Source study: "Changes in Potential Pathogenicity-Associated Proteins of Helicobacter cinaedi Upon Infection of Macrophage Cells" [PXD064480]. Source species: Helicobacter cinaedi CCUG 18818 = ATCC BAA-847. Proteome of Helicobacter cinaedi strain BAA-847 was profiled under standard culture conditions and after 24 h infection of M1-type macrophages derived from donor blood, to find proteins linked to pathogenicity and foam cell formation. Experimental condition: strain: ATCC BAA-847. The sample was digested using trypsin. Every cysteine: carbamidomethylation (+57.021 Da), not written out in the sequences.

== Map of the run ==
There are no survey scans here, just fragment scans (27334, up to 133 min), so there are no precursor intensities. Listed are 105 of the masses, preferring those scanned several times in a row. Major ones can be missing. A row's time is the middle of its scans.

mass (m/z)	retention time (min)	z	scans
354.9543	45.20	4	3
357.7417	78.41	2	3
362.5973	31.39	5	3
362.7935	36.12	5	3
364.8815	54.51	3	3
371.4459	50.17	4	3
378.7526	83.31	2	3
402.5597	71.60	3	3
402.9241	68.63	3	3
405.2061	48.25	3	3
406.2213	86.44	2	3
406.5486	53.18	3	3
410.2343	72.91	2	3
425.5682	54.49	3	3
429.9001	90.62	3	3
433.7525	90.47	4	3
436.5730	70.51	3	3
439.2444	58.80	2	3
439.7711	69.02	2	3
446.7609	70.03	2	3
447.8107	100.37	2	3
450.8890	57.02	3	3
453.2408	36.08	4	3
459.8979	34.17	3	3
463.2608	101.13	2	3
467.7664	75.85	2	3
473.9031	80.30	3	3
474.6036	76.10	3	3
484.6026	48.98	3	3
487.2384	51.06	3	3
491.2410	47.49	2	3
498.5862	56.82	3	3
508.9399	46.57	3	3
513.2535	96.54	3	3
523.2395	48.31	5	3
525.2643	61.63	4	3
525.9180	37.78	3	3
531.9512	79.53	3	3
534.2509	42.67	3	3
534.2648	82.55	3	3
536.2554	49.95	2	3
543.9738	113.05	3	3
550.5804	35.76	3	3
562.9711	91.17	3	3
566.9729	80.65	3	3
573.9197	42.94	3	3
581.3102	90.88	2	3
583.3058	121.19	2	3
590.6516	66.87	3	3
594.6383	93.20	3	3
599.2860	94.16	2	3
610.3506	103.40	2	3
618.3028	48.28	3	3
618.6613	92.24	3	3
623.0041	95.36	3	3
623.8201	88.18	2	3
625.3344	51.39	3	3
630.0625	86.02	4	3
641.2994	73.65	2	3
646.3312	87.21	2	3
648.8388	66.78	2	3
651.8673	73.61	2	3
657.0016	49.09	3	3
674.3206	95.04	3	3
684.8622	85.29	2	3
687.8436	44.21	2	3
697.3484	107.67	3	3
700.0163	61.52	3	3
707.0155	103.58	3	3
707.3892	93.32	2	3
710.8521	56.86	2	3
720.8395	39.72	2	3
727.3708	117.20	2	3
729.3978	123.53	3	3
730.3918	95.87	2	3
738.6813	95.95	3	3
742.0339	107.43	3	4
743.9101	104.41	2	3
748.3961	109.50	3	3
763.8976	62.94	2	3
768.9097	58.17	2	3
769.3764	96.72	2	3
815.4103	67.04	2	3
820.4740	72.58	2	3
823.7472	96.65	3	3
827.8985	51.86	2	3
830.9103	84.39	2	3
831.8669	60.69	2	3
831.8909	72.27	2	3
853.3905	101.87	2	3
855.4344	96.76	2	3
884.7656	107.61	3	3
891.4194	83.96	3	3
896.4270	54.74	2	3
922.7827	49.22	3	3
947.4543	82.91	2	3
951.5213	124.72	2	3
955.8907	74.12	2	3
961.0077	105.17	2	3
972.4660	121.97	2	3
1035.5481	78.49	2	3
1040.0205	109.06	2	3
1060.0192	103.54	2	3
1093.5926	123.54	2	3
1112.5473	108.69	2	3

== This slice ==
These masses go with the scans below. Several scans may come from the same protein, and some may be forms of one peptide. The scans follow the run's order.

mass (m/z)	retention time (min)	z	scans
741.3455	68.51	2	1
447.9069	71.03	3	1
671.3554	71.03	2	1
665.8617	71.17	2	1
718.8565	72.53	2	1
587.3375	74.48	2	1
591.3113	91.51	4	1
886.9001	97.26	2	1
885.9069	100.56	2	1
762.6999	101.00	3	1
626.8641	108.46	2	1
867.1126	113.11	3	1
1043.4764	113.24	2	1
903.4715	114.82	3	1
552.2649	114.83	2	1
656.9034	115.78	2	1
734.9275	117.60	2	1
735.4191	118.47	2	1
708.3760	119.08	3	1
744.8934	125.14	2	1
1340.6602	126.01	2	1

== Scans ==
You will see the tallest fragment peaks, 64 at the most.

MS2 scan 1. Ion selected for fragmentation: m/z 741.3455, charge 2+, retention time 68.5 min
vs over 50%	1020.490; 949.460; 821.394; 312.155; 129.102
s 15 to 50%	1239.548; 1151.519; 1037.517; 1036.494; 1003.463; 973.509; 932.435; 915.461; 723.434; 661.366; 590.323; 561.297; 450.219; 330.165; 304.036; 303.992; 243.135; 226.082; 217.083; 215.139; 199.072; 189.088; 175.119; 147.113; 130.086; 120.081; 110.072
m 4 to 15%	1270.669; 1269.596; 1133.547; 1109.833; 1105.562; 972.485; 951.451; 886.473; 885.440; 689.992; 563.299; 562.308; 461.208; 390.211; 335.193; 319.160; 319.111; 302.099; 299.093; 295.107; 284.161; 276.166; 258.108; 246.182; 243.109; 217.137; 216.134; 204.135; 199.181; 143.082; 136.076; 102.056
Assigned peaks: none
Candidate sequences: not identified

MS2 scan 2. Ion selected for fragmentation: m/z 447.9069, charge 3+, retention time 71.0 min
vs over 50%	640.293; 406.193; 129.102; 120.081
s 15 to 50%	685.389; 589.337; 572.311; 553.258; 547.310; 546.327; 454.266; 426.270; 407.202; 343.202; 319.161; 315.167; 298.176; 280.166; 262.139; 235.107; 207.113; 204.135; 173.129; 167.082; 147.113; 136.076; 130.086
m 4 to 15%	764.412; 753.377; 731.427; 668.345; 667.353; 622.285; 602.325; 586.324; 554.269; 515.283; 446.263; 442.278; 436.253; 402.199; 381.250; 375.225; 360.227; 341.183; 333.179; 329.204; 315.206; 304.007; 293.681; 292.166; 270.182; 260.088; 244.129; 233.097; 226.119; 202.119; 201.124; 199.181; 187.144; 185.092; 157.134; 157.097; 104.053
Assigned peaks: 120.081 is immonium F | 129.102 is y1-H2O | 130.086 is y1-NH3 | 136.076 is immonium Y | 147.113 is y1 | 157.097 is internal PS-CO | 167.082 is internal PS-H2O | 173.129 is internal SL-CO | 185.092 is internal PS | 201.124 is internal SL | 207.113 is internal SF-CO | 235.107 is internal SF | 244.129 is y2-H2O | 260.088 is internal SGD | 262.139 is y2 | 280.166 is internal PSL-H2O | 292.166 is b2 | 298.176 is internal PSL | 319.161 is y3 | 343.202 is b6-NH3++ | 406.193 is y4 | 426.270 is internal KPSL | 553.258 is y5 | 572.311 is b5-NH3 | 589.337 is b5 | 622.285 is y6-H2O | 640.293 is y6 | 685.389 is b6-NH3 | 753.377 is y7
Candidate sequences:
* YKPSLLSFSGDK: near certain, 99%

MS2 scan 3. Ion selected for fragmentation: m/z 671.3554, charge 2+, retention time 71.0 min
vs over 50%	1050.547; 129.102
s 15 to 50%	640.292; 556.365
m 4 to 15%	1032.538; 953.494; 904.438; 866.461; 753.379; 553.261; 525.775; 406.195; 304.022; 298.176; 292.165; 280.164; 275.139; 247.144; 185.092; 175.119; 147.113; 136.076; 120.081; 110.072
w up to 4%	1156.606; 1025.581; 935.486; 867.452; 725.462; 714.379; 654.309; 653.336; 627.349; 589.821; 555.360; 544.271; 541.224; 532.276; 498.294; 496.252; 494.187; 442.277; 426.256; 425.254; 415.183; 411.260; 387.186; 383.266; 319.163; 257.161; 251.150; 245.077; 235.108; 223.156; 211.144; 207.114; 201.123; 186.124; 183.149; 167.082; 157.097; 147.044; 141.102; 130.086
The same neutral mass as scan 2, at another charge and at about the same time. Recurring here: that scan's b2, y1, y3, y4, y5, y6 and y7.
Assigned peaks: 120.081 is immonium F | 129.102 is y1-H2O | 130.086 is y1-NH3 | 136.076 is immonium Y | 147.113 is y1 | 157.097 is internal PS-CO | 167.082 is internal PS-H2O | 185.092 is internal PS | 201.123 is internal SL | 207.114 is internal SF-CO | 235.108 is internal SF | 275.139 is b2-NH3 | 280.164 is internal PSL-H2O | 292.165 is b2 | 298.176 is internal PSL | 319.163 is y3 | 406.195 is y4 | 411.260 is internal PSLL | 498.294 is internal PSLLS | 525.775 is y10++ | 532.276 is b10-NH3++ | 553.261 is y5 | 589.821 is y11++ | 640.292 is y6 | 753.379 is y7 | 866.461 is y8 | 935.486 is y9-H2O | 953.494 is y9 | 1032.538 is y10-H2O | 1050.547 is y10
Candidate sequences:
* YKPSLLSFSGDK: near certain, 99%

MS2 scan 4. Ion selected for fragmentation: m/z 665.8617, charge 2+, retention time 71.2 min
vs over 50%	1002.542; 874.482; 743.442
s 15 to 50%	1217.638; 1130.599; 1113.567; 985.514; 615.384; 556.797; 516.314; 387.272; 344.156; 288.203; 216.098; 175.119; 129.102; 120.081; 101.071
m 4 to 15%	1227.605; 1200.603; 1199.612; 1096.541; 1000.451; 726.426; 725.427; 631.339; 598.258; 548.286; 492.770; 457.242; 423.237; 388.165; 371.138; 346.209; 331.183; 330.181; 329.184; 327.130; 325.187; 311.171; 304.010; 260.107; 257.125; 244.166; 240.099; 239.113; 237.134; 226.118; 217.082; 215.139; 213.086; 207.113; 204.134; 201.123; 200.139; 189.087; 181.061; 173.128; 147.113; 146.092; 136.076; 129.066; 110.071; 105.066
Assigned peaks: 101.071 is immonium Q | 173.128 is a2 | 175.119 is y1 | 201.123 is b2 | 216.098 is internal SQ | 257.125 is internal QQ | 260.107 is internal QM | 288.203 is y2 | 311.171 is b3-H2O | 329.184 is b3 | 344.156 is internal SQQ | 387.272 is y3 | 388.165 is internal QQM | 457.242 is b4 | 492.770 is y8-H2O++ | 516.314 is y4 | 556.797 is y9-H2O++ | 615.384 is y5 | 725.427 is y6-H2O | 743.442 is y6 | 874.482 is y7 | 985.514 is y8-NH3 | 1002.542 is y8 | 1113.567 is y9-NH3 | 1130.599 is y9 | 1199.612 is y10-H2O | 1200.603 is y10-NH3 | 1217.638 is y10
Candidate sequences:
* ISQQMQVEVLR: near certain, 99%

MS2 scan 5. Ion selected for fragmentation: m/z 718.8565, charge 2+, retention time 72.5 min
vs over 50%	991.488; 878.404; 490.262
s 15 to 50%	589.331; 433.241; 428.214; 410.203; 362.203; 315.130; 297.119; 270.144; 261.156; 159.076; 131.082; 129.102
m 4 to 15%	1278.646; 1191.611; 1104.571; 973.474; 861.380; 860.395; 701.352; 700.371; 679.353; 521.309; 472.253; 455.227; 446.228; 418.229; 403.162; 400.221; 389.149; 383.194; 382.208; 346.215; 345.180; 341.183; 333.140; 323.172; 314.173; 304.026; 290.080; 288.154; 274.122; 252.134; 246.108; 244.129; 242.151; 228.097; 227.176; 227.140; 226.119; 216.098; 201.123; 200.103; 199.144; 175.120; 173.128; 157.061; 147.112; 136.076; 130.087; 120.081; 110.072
Assigned peaks: 129.102 is y1-H2O | 130.087 is y1-NH3 | 131.082 is a2 | 147.112 is y1 | 159.076 is b2 | 173.128 is internal SI-CO | 201.123 is internal SI | 216.098 is internal TN | 227.176 is internal IL | 228.097 is b3-H2O | 244.129 is y2-NH3 | 246.108 is b3 | 261.156 is y2 | 270.144 is internal SSI-H2O | 274.122 is internal LC | 288.154 is internal SSI | 290.080 is internal CE | 315.130 is b4-H2O | 333.140 is b4 | 345.180 is y3-NH3 | 362.203 is y3 | 389.149 is internal CEV | 403.162 is internal LCE | 418.229 is a5 | 428.214 is b5-H2O | 433.241 is y4 | 446.228 is b5 | 472.253 is y5-H2O | 490.262 is y5 | 589.331 is y6 | 701.352 is y7-NH3 | 860.395 is y8-H2O | 861.380 is y8-NH3 | 878.404 is y8 | 973.474 is y9-H2O | 991.488 is y9 | 1104.571 is y10 | 1191.611 is y11 | 1278.646 is y12
Candidate sequences:
* SASSILCEVGATNK: near certain, 99%

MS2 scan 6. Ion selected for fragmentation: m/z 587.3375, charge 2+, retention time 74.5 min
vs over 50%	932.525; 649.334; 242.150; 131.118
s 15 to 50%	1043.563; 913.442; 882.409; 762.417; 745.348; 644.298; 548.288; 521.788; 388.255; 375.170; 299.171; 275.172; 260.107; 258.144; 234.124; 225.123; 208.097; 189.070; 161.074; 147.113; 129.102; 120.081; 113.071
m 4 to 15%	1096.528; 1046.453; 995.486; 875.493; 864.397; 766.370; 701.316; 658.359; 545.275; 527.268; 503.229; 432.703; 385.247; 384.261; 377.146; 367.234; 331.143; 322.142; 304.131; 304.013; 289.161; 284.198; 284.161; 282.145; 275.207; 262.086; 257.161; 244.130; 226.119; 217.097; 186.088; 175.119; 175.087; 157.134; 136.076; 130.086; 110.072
Assigned peaks: 129.102 is y1-H2O | 130.086 is y1-NH3 | 147.113 is y1 | 186.088 is internal QG | 225.123 is b2-NH3 | 242.150 is b2 | 257.161 is y2-H2O | 258.144 is y2-NH3 | 262.086 is internal TC | 275.172 is y2 | 282.145 is b3-NH3 | 284.198 is internal GLI | 299.171 is b3 | 375.170 is internal ITC | 385.247 is internal GLIT | 388.255 is y3 | 503.229 is internal TCIQ | 521.788 is y9-H2O++ | 548.288 is y4 | 649.334 is y5 | 762.417 is y6 | 932.525 is y8 | 1043.563 is y9-NH3
Candidate sequences:
* LQGLITCIQK: near certain, 99%
Looks chimeric with: GMAALGYTLHTPEENR, charge 3, m/z 587.29; its peaks: 175.119 is y1 | 189.070 is b2 | 260.107 is b3 | 289.161 is y2 | 331.143 is b4 | 644.298 is y5 | 745.348 is y6 | 882.409 is y7 | 995.486 is y8

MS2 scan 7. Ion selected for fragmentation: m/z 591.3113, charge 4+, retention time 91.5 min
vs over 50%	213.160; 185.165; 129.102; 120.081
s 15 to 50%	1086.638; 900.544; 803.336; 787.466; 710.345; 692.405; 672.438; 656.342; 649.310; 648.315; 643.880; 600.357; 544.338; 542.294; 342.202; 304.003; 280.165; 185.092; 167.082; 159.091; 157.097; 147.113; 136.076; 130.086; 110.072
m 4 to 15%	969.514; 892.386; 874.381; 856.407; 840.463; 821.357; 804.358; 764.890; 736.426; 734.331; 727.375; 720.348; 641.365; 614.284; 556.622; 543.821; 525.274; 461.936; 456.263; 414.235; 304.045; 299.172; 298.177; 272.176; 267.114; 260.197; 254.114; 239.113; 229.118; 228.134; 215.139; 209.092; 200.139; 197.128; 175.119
Assigned peaks: 110.072 is immonium H | 120.081 is immonium F | 129.102 is y1-H2O | 130.086 is y1-NH3 | 136.076 is immonium Y | 147.113 is y1 | 157.097 is internal SP-CO | 159.091 is immonium W | 167.082 is internal SP-H2O | 185.092 is internal SP | 185.165 is internal LV-CO | 213.160 is internal LV | 229.118 is internal ID | 239.113 is internal TH | 280.165 is internal PSL-H2O | 298.177 is internal PSL | 299.172 is internal GQL | 414.235 is internal IDKG | 461.936 is y12+++ | 543.821 is y9++ | 544.338 is y5 | 600.357 is y10++ | 643.880 is y11++ | 672.438 is y6 | 692.405 is y12++ | 734.331 is b7 | 787.466 is y7 | 803.336 is b8-H2O | 821.357 is b8 | 874.381 is b9-H2O | 892.386 is b9 | 900.544 is y8 | 1086.638 is y9
Candidate sequences:
* GGFTHYASASPSLWIDKGQLVK: near certain, 99%

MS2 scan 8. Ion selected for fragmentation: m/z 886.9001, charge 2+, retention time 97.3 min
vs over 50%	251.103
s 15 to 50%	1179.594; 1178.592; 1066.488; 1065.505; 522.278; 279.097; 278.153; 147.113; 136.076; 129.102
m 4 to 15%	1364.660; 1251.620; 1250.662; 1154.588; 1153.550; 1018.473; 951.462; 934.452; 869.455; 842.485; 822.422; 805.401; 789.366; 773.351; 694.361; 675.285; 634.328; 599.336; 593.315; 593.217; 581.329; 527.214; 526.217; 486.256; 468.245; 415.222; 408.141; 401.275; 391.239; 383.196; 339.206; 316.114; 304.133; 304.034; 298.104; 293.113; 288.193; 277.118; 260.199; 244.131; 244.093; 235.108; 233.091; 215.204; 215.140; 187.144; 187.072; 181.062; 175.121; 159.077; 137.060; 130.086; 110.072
Assigned peaks: 129.102 is y1-H2O | 130.086 is y1-NH3 | 136.076 is immonium Y | 147.113 is y1 | 159.077 is internal N[Deamidated]A-CO | 187.072 is internal N[Deamidated]A | 244.093 is internal NE | 251.103 is a2 | 278.153 is y2 | 279.097 is b2 | 293.113 is internal YE | 298.104 is internal EN[Deamidated]A-H2O | 304.133 is internal TAM | 316.114 is internal EN[Deamidated]A | 391.239 is y3 | 408.141 is b3 | 522.278 is y4 | 593.315 is y5 | 694.361 is y6 | 805.401 is y7-NH3 | 822.422 is y7 | 951.462 is y8 | 1065.505 is y9 | 1178.592 is y10 | 1179.594 is y10 M+1 | 1364.660 is y12
Candidate sequences:
* DYEN[Deamidated]AINEQTAMIMK via the M+1 peak: likely, 70%
* DYENAIN[Deamidated]EQTAMIMK via the M+1 peak: long shot, 20%

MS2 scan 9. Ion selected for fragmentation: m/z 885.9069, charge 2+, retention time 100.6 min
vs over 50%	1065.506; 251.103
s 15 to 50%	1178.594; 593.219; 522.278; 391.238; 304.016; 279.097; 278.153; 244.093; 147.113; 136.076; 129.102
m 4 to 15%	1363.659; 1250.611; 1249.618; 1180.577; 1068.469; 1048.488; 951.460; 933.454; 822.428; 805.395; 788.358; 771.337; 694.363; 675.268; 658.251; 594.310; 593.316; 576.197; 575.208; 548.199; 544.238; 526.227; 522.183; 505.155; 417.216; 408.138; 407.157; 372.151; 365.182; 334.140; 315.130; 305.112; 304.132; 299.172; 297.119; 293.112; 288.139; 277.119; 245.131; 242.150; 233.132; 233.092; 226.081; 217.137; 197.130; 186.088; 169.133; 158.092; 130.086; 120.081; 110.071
Assigned peaks: 129.102 is y1-H2O | 130.086 is y1-NH3 | 136.076 is immonium Y | 147.113 is y1 | 158.092 is internal NA-CO | 186.088 is internal NA | 217.137 is internal MI-CO | 226.081 is internal EN-H2O | 244.093 is internal EN | 245.131 is internal MI | 251.103 is a2 | 278.153 is y2 | 279.097 is b2 | 293.112 is internal YE | 297.119 is internal ENA-H2O | 299.172 is internal NAI | 304.132 is internal TAM | 315.130 is internal ENA | 372.151 is internal NEQ | 391.238 is y3 | 407.157 is internal YEN | 408.138 is b3 | 417.216 is internal TAMI | 505.155 is b4-NH3 | 522.183 is b4 | 522.278 is y4 | 575.208 is b5-H2O | 576.197 is b5-NH3 | 593.219 is b5 | 593.316 is y5 | 694.363 is y6 | 805.395 is y7-NH3 | 822.428 is y7 | 933.454 is y8-H2O | 951.460 is y8 | 1048.488 is y9-NH3 | 1065.506 is y9 | 1178.594 is y10 | 1249.618 is y11 | 1250.611 is y11 M+1 | 1363.659 is y12
Candidate sequences:
* DYENAINEQTAMIMK: near certain, 99%

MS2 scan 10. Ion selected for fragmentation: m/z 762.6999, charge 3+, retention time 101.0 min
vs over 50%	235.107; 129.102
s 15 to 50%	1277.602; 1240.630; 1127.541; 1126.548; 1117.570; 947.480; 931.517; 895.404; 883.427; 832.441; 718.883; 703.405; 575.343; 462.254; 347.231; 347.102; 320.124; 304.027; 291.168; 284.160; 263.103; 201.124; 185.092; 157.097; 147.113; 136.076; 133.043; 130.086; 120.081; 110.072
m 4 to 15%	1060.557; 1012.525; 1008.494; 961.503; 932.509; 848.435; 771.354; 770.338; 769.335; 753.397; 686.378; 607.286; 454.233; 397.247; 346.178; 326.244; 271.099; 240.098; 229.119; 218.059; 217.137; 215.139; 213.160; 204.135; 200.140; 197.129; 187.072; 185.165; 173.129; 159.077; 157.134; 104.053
Assigned peaks: 104.053 is immonium M | 120.081 is immonium F | 129.102 is y1-H2O | 130.086 is y1-NH3 | 133.043 is immonium C(cam) | 147.113 is y1 | 200.140 is b2 | 347.102 is internal CGE | 347.231 is y3 | 462.254 is y4 | 575.343 is y5 | 607.286 is b5 | 686.378 is y6-NH3 | 703.405 is y6 | 832.441 is y7 | 895.404 is b8 | 931.517 is y8 | 1008.494 is b9 | 1060.557 is y9 | 1117.570 is y10 | 1277.602 is y11
Candidate sequences:
* AKEFMSNSLCGEVEQLDSIK via the M+1 peak: near certain, 99%

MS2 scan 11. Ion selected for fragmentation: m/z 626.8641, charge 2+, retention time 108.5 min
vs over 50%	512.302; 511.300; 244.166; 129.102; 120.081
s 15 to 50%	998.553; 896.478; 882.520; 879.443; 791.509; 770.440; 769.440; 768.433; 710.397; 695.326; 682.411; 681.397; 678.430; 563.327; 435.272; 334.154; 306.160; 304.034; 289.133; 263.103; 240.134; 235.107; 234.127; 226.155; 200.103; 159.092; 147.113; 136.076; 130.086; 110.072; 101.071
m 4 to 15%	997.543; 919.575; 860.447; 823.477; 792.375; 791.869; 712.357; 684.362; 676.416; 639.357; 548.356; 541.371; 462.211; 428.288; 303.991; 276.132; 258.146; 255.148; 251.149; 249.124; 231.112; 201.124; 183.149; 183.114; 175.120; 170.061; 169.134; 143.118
Assigned peaks: 101.071 is immonium Q | 110.072 is immonium H | 120.081 is immonium F | 129.102 is y1-H2O | 130.086 is y1-NH3 | 147.113 is y1 | 159.092 is immonium W | 226.155 is y2-H2O | 244.166 is y2 | 306.160 is a2 | 334.154 is b2 | 428.288 is y4 | 435.272 is internal IHIA | 462.211 is b3 | 541.371 is y5 | 678.430 is y6 | 684.362 is a5 | 695.326 is b5-NH3 | 712.357 is b5 | 791.509 is y7 | 879.443 is b7-NH3 | 896.478 is b7 | 919.575 is y8
Candidate sequences:
* WFQIHIALPK: near certain, 99%

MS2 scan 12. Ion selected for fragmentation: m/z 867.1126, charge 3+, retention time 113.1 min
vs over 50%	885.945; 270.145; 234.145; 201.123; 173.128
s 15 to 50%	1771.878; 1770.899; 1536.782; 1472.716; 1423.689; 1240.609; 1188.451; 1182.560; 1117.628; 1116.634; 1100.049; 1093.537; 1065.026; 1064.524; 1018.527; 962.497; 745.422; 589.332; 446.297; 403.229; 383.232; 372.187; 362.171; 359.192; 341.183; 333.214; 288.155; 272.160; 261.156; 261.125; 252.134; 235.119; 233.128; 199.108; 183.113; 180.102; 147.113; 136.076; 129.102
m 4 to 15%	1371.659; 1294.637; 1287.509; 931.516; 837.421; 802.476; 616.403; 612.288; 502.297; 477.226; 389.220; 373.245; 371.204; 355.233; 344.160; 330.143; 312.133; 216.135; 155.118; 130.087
Assigned peaks: 129.102 is y1-H2O | 130.087 is y1-NH3 | 147.113 is y1 | 173.128 is a2 | 183.113 is b2-H2O | 201.123 is b2 | 235.119 is internal PH | 261.156 is y2 | 270.145 is b3-H2O | 272.160 is internal SLA | 288.155 is b3 | 341.183 is internal GSVP | 359.192 is internal SSLA | 371.204 is y3-H2O | 372.187 is y3-NH3 | 383.232 is b4-H2O | 389.220 is y3 | 502.297 is y4 | 589.332 is y5 | 745.422 is y7 | 837.421 is y14++ | 885.945 is y15++ | 931.516 is y8 | 1018.527 is y9 | 1064.524 is y20++ | 1065.026 is y20++ M+1 | 1100.049 is y21++ | 1294.637 is y11 | 1423.689 is y12 | 1536.782 is y13 | 1770.899 is y15
Candidate sequences:
* LSSLAGGGSVPHIEFESWGVSLQNK: near certain, 99%
Looks chimeric with: YPTMFMCADAVIVSK, charge 2, m/z 866.91; its peaks: 234.145 is y2 | 261.125 is b2 | 333.214 is y3 | 362.171 is b3 | 446.297 is y4 | 616.403 is y6 | 962.497 is y9 | 1093.537 is y10 | 1188.451 is b10 | 1240.609 is y11

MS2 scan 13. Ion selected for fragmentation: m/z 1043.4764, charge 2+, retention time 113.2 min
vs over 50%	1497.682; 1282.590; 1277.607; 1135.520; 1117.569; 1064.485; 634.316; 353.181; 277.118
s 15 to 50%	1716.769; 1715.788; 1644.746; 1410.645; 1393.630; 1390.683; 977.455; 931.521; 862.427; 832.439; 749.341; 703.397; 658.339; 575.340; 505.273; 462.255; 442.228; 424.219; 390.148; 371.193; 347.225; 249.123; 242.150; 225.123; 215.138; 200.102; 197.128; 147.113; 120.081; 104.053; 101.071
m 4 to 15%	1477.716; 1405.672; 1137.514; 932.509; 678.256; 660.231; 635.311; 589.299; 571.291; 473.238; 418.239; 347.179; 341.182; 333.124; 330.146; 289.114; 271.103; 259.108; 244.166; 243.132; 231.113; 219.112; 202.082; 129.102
Assigned peaks: 101.071 is immonium Q | 104.053 is immonium M | 120.081 is immonium F | 129.102 is y1-H2O | 147.113 is y1 | 249.123 is a2 | 259.108 is b2-H2O | 271.103 is internal SNS-H2O | 277.118 is b2 | 289.114 is internal SNS | 333.124 is internal MSN | 347.225 is y3 | 353.181 is internal EQL-H2O | 371.193 is internal EQL | 390.148 is b3-H2O | 462.255 is y4 | 575.340 is y5 | 678.256 is b6-H2O | 703.397 is y6 | 832.439 is y7 | 1117.569 is y10 | 1277.607 is y11 | 1390.683 is y12 | 1477.716 is y13
Candidate sequences:
* EFMSNSLCGEVEQLDSIK: near certain, 99%

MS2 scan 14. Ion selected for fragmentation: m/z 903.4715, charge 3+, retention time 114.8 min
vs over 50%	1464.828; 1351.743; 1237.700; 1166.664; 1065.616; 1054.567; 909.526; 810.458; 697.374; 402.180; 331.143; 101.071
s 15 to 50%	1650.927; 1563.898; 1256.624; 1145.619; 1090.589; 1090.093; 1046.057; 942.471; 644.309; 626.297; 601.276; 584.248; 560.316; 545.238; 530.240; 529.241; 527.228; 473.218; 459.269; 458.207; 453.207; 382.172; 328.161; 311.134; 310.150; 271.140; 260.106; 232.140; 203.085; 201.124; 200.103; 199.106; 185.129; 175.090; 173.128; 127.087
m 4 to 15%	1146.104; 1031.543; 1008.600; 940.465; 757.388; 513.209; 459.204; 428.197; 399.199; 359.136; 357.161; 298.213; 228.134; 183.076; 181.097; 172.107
Assigned peaks: 101.071 is immonium Q | 172.107 is internal QA-CO | 175.090 is a2 | 181.097 is internal PT-H2O | 199.106 is internal PT | 200.103 is internal QA | 203.085 is b2 | 228.134 is internal IN | 232.140 is y2 | 260.106 is internal MQ | 271.140 is internal AQA | 328.161 is internal QAQ | 331.143 is b3 | 399.199 is internal QAQA | 402.180 is b4 | 458.207 is internal PTMQ | 459.204 is internal MQAQ | 459.269 is y4 | 513.209 is b5-NH3 | 530.240 is b5 | 545.238 is internal PTMQS | 560.316 is y5 | 584.248 is b6-NH3 | 601.276 is b6 | 644.309 is internal PTMQSV | 697.374 is y6 | 810.458 is y7 | 909.526 is y8 | 1008.600 is y9 | 1046.057 is y20-NH3++ | 1054.567 is y20++ | 1065.616 is y10 | 1090.093 is y21++ | 1090.589 is y21++ M+1 | 1166.664 is y11 | 1237.700 is y12 | 1351.743 is y13 | 1464.828 is y14 | 1563.898 is y15 | 1650.927 is y16
Candidate sequences:
* AMQAQAPTMQSVINATGVVIHTNLGR: near certain, 99%

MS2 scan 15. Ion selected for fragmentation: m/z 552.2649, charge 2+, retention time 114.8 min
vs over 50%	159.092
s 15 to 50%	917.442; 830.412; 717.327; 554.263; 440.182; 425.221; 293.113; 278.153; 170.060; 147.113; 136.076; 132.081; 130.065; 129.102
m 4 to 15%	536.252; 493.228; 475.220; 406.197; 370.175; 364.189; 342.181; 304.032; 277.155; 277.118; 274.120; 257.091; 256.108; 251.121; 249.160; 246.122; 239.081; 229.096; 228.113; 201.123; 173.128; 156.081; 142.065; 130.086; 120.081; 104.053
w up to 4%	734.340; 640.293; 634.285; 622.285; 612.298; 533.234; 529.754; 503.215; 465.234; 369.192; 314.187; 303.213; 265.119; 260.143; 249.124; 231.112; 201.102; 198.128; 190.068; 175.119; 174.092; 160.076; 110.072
Assigned peaks: 104.053 is immonium M | 120.081 is immonium F | 129.102 is y1-H2O | 130.086 is y1-NH3 | 136.076 is immonium Y | 147.113 is y1 | 159.092 is immonium W | 173.128 is internal SL-CO | 201.123 is internal SL | 246.122 is a2 | 249.124 is internal EF-CO | 249.160 is internal LY-CO | 256.108 is b2-H2O | 260.143 is y2-H2O | 265.119 is internal YE-CO | 274.120 is b2 | 277.118 is internal EF | 277.155 is internal LY | 278.153 is y2 | 293.113 is internal YE | 364.189 is internal SLY | 369.192 is b3-H2O | 406.197 is internal LYE | 425.221 is y3 | 440.182 is internal YEF | 493.228 is internal SLYE | 536.252 is y4-H2O | 554.263 is y4 | 717.327 is y5 | 830.412 is y6 | 917.442 is y7
Candidate sequences:
* WSLYEFMK: near certain, 99%

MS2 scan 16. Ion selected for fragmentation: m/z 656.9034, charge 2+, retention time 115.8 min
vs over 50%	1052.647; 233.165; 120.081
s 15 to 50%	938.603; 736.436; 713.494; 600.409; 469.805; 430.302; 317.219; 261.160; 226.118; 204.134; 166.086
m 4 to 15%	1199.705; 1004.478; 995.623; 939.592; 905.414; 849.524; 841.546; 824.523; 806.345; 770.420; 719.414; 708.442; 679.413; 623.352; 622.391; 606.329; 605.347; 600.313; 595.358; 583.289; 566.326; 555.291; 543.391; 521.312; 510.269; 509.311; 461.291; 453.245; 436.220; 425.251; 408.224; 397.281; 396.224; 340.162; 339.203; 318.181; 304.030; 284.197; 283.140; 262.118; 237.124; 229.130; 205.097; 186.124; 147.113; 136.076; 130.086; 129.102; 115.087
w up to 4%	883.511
Assigned peaks: 120.081 is immonium F | 129.102 is y1-H2O | 130.086 is y1-NH3 | 147.113 is y1 | 186.124 is y2-H2O | 204.134 is y2 | 205.097 is internal FG | 226.118 is internal PQ | 233.165 is a2 | 261.160 is b2 | 262.118 is internal FGG | 283.140 is internal GPQ | 284.197 is internal LGI | 317.219 is y3 | 318.181 is b3 | 339.203 is internal PQL | 340.162 is internal GGPQ | 396.224 is internal GPQL | 397.281 is internal LGII | 430.302 is y4 | 461.291 is y9-NH3++ | 469.805 is y9++ | 509.311 is internal PQLGI | 543.391 is y5 | 583.289 is b6-NH3 | 600.313 is b6 | 600.409 is y6 | 622.391 is internal PQLGII | 713.494 is y7 | 770.420 is b8 | 824.523 is y8-NH3 | 841.546 is y8 | 883.511 is b9 | 938.603 is y9 | 995.623 is y10 | 1052.647 is y11 | 1199.705 is y12
Candidate sequences:
* LFGGPQLGIILGK: near certain, 99%

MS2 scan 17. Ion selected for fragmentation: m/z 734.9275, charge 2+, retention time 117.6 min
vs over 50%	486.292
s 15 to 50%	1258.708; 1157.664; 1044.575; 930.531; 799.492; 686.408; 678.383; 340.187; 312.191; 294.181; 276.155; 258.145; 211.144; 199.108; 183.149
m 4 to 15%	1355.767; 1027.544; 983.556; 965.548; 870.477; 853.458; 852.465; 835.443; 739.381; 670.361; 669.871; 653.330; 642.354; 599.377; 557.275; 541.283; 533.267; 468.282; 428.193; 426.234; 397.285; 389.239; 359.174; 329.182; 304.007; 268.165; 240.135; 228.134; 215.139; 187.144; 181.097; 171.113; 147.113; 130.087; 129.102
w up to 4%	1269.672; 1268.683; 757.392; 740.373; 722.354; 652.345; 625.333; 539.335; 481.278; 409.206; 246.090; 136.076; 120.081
Assigned peaks: 129.102 is y1-H2O | 130.087 is y1-NH3 | 147.113 is y1 | 171.113 is internal PT-CO | 181.097 is internal PT-H2O | 183.149 is a2 | 187.144 is internal TL-CO | 199.108 is internal PT | 211.144 is b2 | 215.139 is internal TL | 228.134 is internal LN | 246.090 is internal NM | 258.145 is y2-H2O | 276.155 is y2 | 294.181 is b3-H2O | 312.191 is b3 | 329.182 is internal TLN | 340.187 is internal PLE | 359.174 is internal LNM | 389.239 is y3 | 426.234 is internal PTLN | 468.282 is y4-H2O | 486.292 is y4 | 557.275 is internal PTLNM | 599.377 is y5 | 652.345 is b6-H2O | 653.330 is b6-NH3 | 669.871 is y12-NH3++ | 670.361 is b6 | 678.383 is y12++ | 686.408 is y6 | 799.492 is y7 | 852.465 is b8-H2O | 870.477 is b8 | 930.531 is y8 | 965.548 is b9-H2O | 983.556 is b9 | 1027.544 is y9-NH3 | 1044.575 is y9 | 1157.664 is y10 | 1258.708 is y11 | 1355.767 is y12
Candidate sequences:
* IPTLNMLSLPLEK: near certain, 99%

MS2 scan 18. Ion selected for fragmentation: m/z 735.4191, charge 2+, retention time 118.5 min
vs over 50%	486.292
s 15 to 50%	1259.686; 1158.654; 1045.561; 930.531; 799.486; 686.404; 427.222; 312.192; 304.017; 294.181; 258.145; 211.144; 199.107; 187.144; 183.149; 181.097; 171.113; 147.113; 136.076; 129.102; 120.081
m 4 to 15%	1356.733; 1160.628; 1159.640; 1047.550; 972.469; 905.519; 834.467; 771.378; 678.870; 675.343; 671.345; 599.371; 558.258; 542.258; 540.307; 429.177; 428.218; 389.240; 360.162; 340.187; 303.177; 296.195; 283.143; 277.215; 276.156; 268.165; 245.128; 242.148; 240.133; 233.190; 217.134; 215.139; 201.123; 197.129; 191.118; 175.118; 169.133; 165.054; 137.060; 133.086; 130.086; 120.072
Against scan 17, this peptide measures about 0.98 Da heavier. The peaks in common include that scan's y1, y2, y3, y4, y5, y6, y7 and y8. Moved by the same mass: scan 17's b6 to 671.345, y9 to 1045.561, y10 to 1158.654, y11 to 1259.686, y12 to 1356.733.
Assigned peaks: 129.102 is y1-H2O | 130.086 is y1-NH3 | 147.113 is y1 | 171.113 is internal PT-CO | 181.097 is internal PT-H2O | 183.149 is a2 | 187.144 is internal TL-CO | 197.129 is internal TL-H2O | 199.107 is internal PT | 201.123 is internal LS | 211.144 is b2 | 215.139 is internal TL | 258.145 is y2-H2O | 276.156 is y2 | 294.181 is b3-H2O | 312.192 is b3 | 340.187 is internal PLE | 389.240 is y3 | 427.222 is internal PTLN[Deamidated] | 486.292 is y4 | 540.307 is b5 | 558.258 is internal PTLN[Deamidated]M | 599.371 is y5 | 671.345 is b6 | 678.870 is y12++ | 686.404 is y6 | 799.486 is y7 | 930.531 is y8 | 1045.561 is y9 | 1158.654 is y10 | 1259.686 is y11 | 1356.733 is y12
Candidate sequences:
* IPTLN[Deamidated]MLSLPLEK: near certain, 99%

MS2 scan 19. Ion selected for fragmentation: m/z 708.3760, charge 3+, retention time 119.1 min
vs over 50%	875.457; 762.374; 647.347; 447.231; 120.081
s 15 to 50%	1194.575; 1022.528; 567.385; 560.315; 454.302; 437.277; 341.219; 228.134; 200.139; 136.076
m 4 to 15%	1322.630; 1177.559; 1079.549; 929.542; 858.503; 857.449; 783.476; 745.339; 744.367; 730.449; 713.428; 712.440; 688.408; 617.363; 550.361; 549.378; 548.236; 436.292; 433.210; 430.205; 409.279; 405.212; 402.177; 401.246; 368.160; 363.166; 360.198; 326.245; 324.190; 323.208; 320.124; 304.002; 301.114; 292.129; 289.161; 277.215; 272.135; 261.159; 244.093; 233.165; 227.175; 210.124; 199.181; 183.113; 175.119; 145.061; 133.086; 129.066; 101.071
Assigned peaks: none
Candidate sequences: no reliable match

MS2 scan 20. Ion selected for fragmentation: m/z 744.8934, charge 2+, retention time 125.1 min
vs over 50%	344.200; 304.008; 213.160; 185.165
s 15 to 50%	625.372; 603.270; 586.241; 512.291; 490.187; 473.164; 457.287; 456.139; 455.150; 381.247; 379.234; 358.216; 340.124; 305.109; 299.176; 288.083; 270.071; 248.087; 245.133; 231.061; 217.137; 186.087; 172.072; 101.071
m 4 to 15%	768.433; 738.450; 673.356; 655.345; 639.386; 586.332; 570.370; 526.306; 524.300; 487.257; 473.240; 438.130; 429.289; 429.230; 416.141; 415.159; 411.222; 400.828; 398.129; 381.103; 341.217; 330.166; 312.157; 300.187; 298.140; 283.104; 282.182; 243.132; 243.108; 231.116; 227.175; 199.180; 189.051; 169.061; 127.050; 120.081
Assigned peaks: 101.071 is immonium Q | 185.165 is a2 | 213.160 is b2 | 231.061 is y2-NH3 | 243.108 is internal GQG | 248.087 is y2 | 288.083 is y3-NH3 | 305.109 is y3 | 312.157 is internal LES-H2O | 330.166 is internal LES | 344.200 is b3 | 358.216 is internal MIL | 415.159 is y4-H2O | 416.141 is y4-NH3 | 429.230 is internal LESV | 429.289 is a4 | 457.287 is b4 | 473.164 is y5-NH3 | 487.257 is internal MILE | 490.187 is y5 | 570.370 is b5 | 586.241 is y6-NH3 | 603.270 is y6 | 768.433 is b7-H2O
Candidate sequences:
* IVMILESVLGQGND via the M+1 peak: near certain, 99%

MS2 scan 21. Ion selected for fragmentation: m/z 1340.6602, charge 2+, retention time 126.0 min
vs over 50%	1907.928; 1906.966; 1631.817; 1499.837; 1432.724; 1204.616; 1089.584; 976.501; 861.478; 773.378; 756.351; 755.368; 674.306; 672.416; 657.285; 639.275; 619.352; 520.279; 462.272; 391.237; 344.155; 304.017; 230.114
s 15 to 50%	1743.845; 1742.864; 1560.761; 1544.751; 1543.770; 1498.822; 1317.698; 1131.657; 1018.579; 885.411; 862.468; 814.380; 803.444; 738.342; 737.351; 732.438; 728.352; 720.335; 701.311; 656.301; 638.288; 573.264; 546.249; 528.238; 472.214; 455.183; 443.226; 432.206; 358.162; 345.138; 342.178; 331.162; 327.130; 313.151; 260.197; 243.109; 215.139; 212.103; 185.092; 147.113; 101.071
Assigned peaks: 101.071 is immonium Q | 147.113 is y1 | 185.092 is b2-H2O | 212.103 is internal TQ-H2O | 230.114 is internal TQ | 243.109 is internal NQ | 260.197 is y2 | 313.151 is b3-H2O | 331.162 is b3 | 342.178 is internal NQV | 344.155 is internal QTN | 358.162 is internal IDE | 391.237 is y3 | 432.206 is b4 | 443.226 is internal TNQV | 472.214 is internal QTNQ | 520.279 is y4 | 528.238 is b5-H2O | 546.249 is b5 | 619.352 is y5 | 656.301 is b6-H2O | 657.285 is b6-NH3 | 674.306 is b6 | 732.438 is y6 | 755.368 is b7-H2O | 756.351 is b7-NH3 | 773.378 is b7 | 861.478 is y7 | 976.501 is y8 | 1089.584 is y9 | 1204.616 is y10 | 1317.698 is y11 | 1432.724 is y12 | 1543.770 is y13-NH3 | 1631.817 is y14 | 1742.864 is y15-NH3 | 1906.966 is y16
Candidate sequences:
* TTQTNQVFQAQDLDIDEIVEMLK via the M+1 peak: likely, 80%
* TTQTNQVFQ[Deamidated]AQDLDIDEIVEMLK: long shot, 20%
The extra dalton could be deamidation or an isotope peak.

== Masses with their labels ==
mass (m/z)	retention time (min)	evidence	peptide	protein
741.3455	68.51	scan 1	unknown	-
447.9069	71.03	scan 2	YKPSLLSFSGDK	selA
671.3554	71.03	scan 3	YKPSLLSFSGDK	selA
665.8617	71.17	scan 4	ISQQMQVEVLR	selA
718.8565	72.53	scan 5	SASSILCEVGATNK	selA
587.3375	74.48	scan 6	LQGLITCIQK	selA
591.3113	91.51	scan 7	GGFTHYASASPSLWIDKGQLVK	iroE
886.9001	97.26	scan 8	DYEN[Deamidated]AINEQTAMIMK via the M+1 peak (uncertain)	selA
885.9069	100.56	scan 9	DYENAINEQTAMIMK	selA
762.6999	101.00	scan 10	AKEFMSNSLCGEVEQLDSIK via the M+1 peak	iroE
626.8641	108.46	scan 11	WFQIHIALPK	iroE
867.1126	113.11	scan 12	LSSLAGGGSVPHIEFESWGVSLQNK	selA
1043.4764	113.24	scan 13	EFMSNSLCGEVEQLDSIK	iroE
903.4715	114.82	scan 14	AMQAQAPTMQSVINATGVVIHTNLGR	selA
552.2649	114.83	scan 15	WSLYEFMK	iroE
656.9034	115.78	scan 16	LFGGPQLGIILGK	selA
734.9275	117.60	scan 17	IPTLNMLSLPLEK	selA
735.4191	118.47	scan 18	IPTLN[Deamidated]MLSLPLEK	selA
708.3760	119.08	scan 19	unknown	-
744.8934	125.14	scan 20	IVMILESVLGQGND via the M+1 peak	selA
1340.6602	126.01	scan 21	TTQTNQVFQAQDLDIDEIVEMLK via the M+1 peak (uncertain)	iroE

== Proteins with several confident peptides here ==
- Scans 2, 3, 4, 5, 6, 8, 9, 12, 14, 16, 17, 18 and 20: 10 peptides of L-seryl-tRNA(Sec) selenium transferase (selA, A0AAI8MKB4). These scans cover residues 80-105, 200-213, 218-232, 289-313, 354-366, 383-418, 431-440 and 458-471 of its 471 residues.
- Scans 7, 10, 11, 13, 15 and 21: 6 peptides of Esterase (iroE, A0AAI8MP66). These scans cover residues 49-68, 74-83, 207-228, 256-278 and 305-312 of its 314 residues.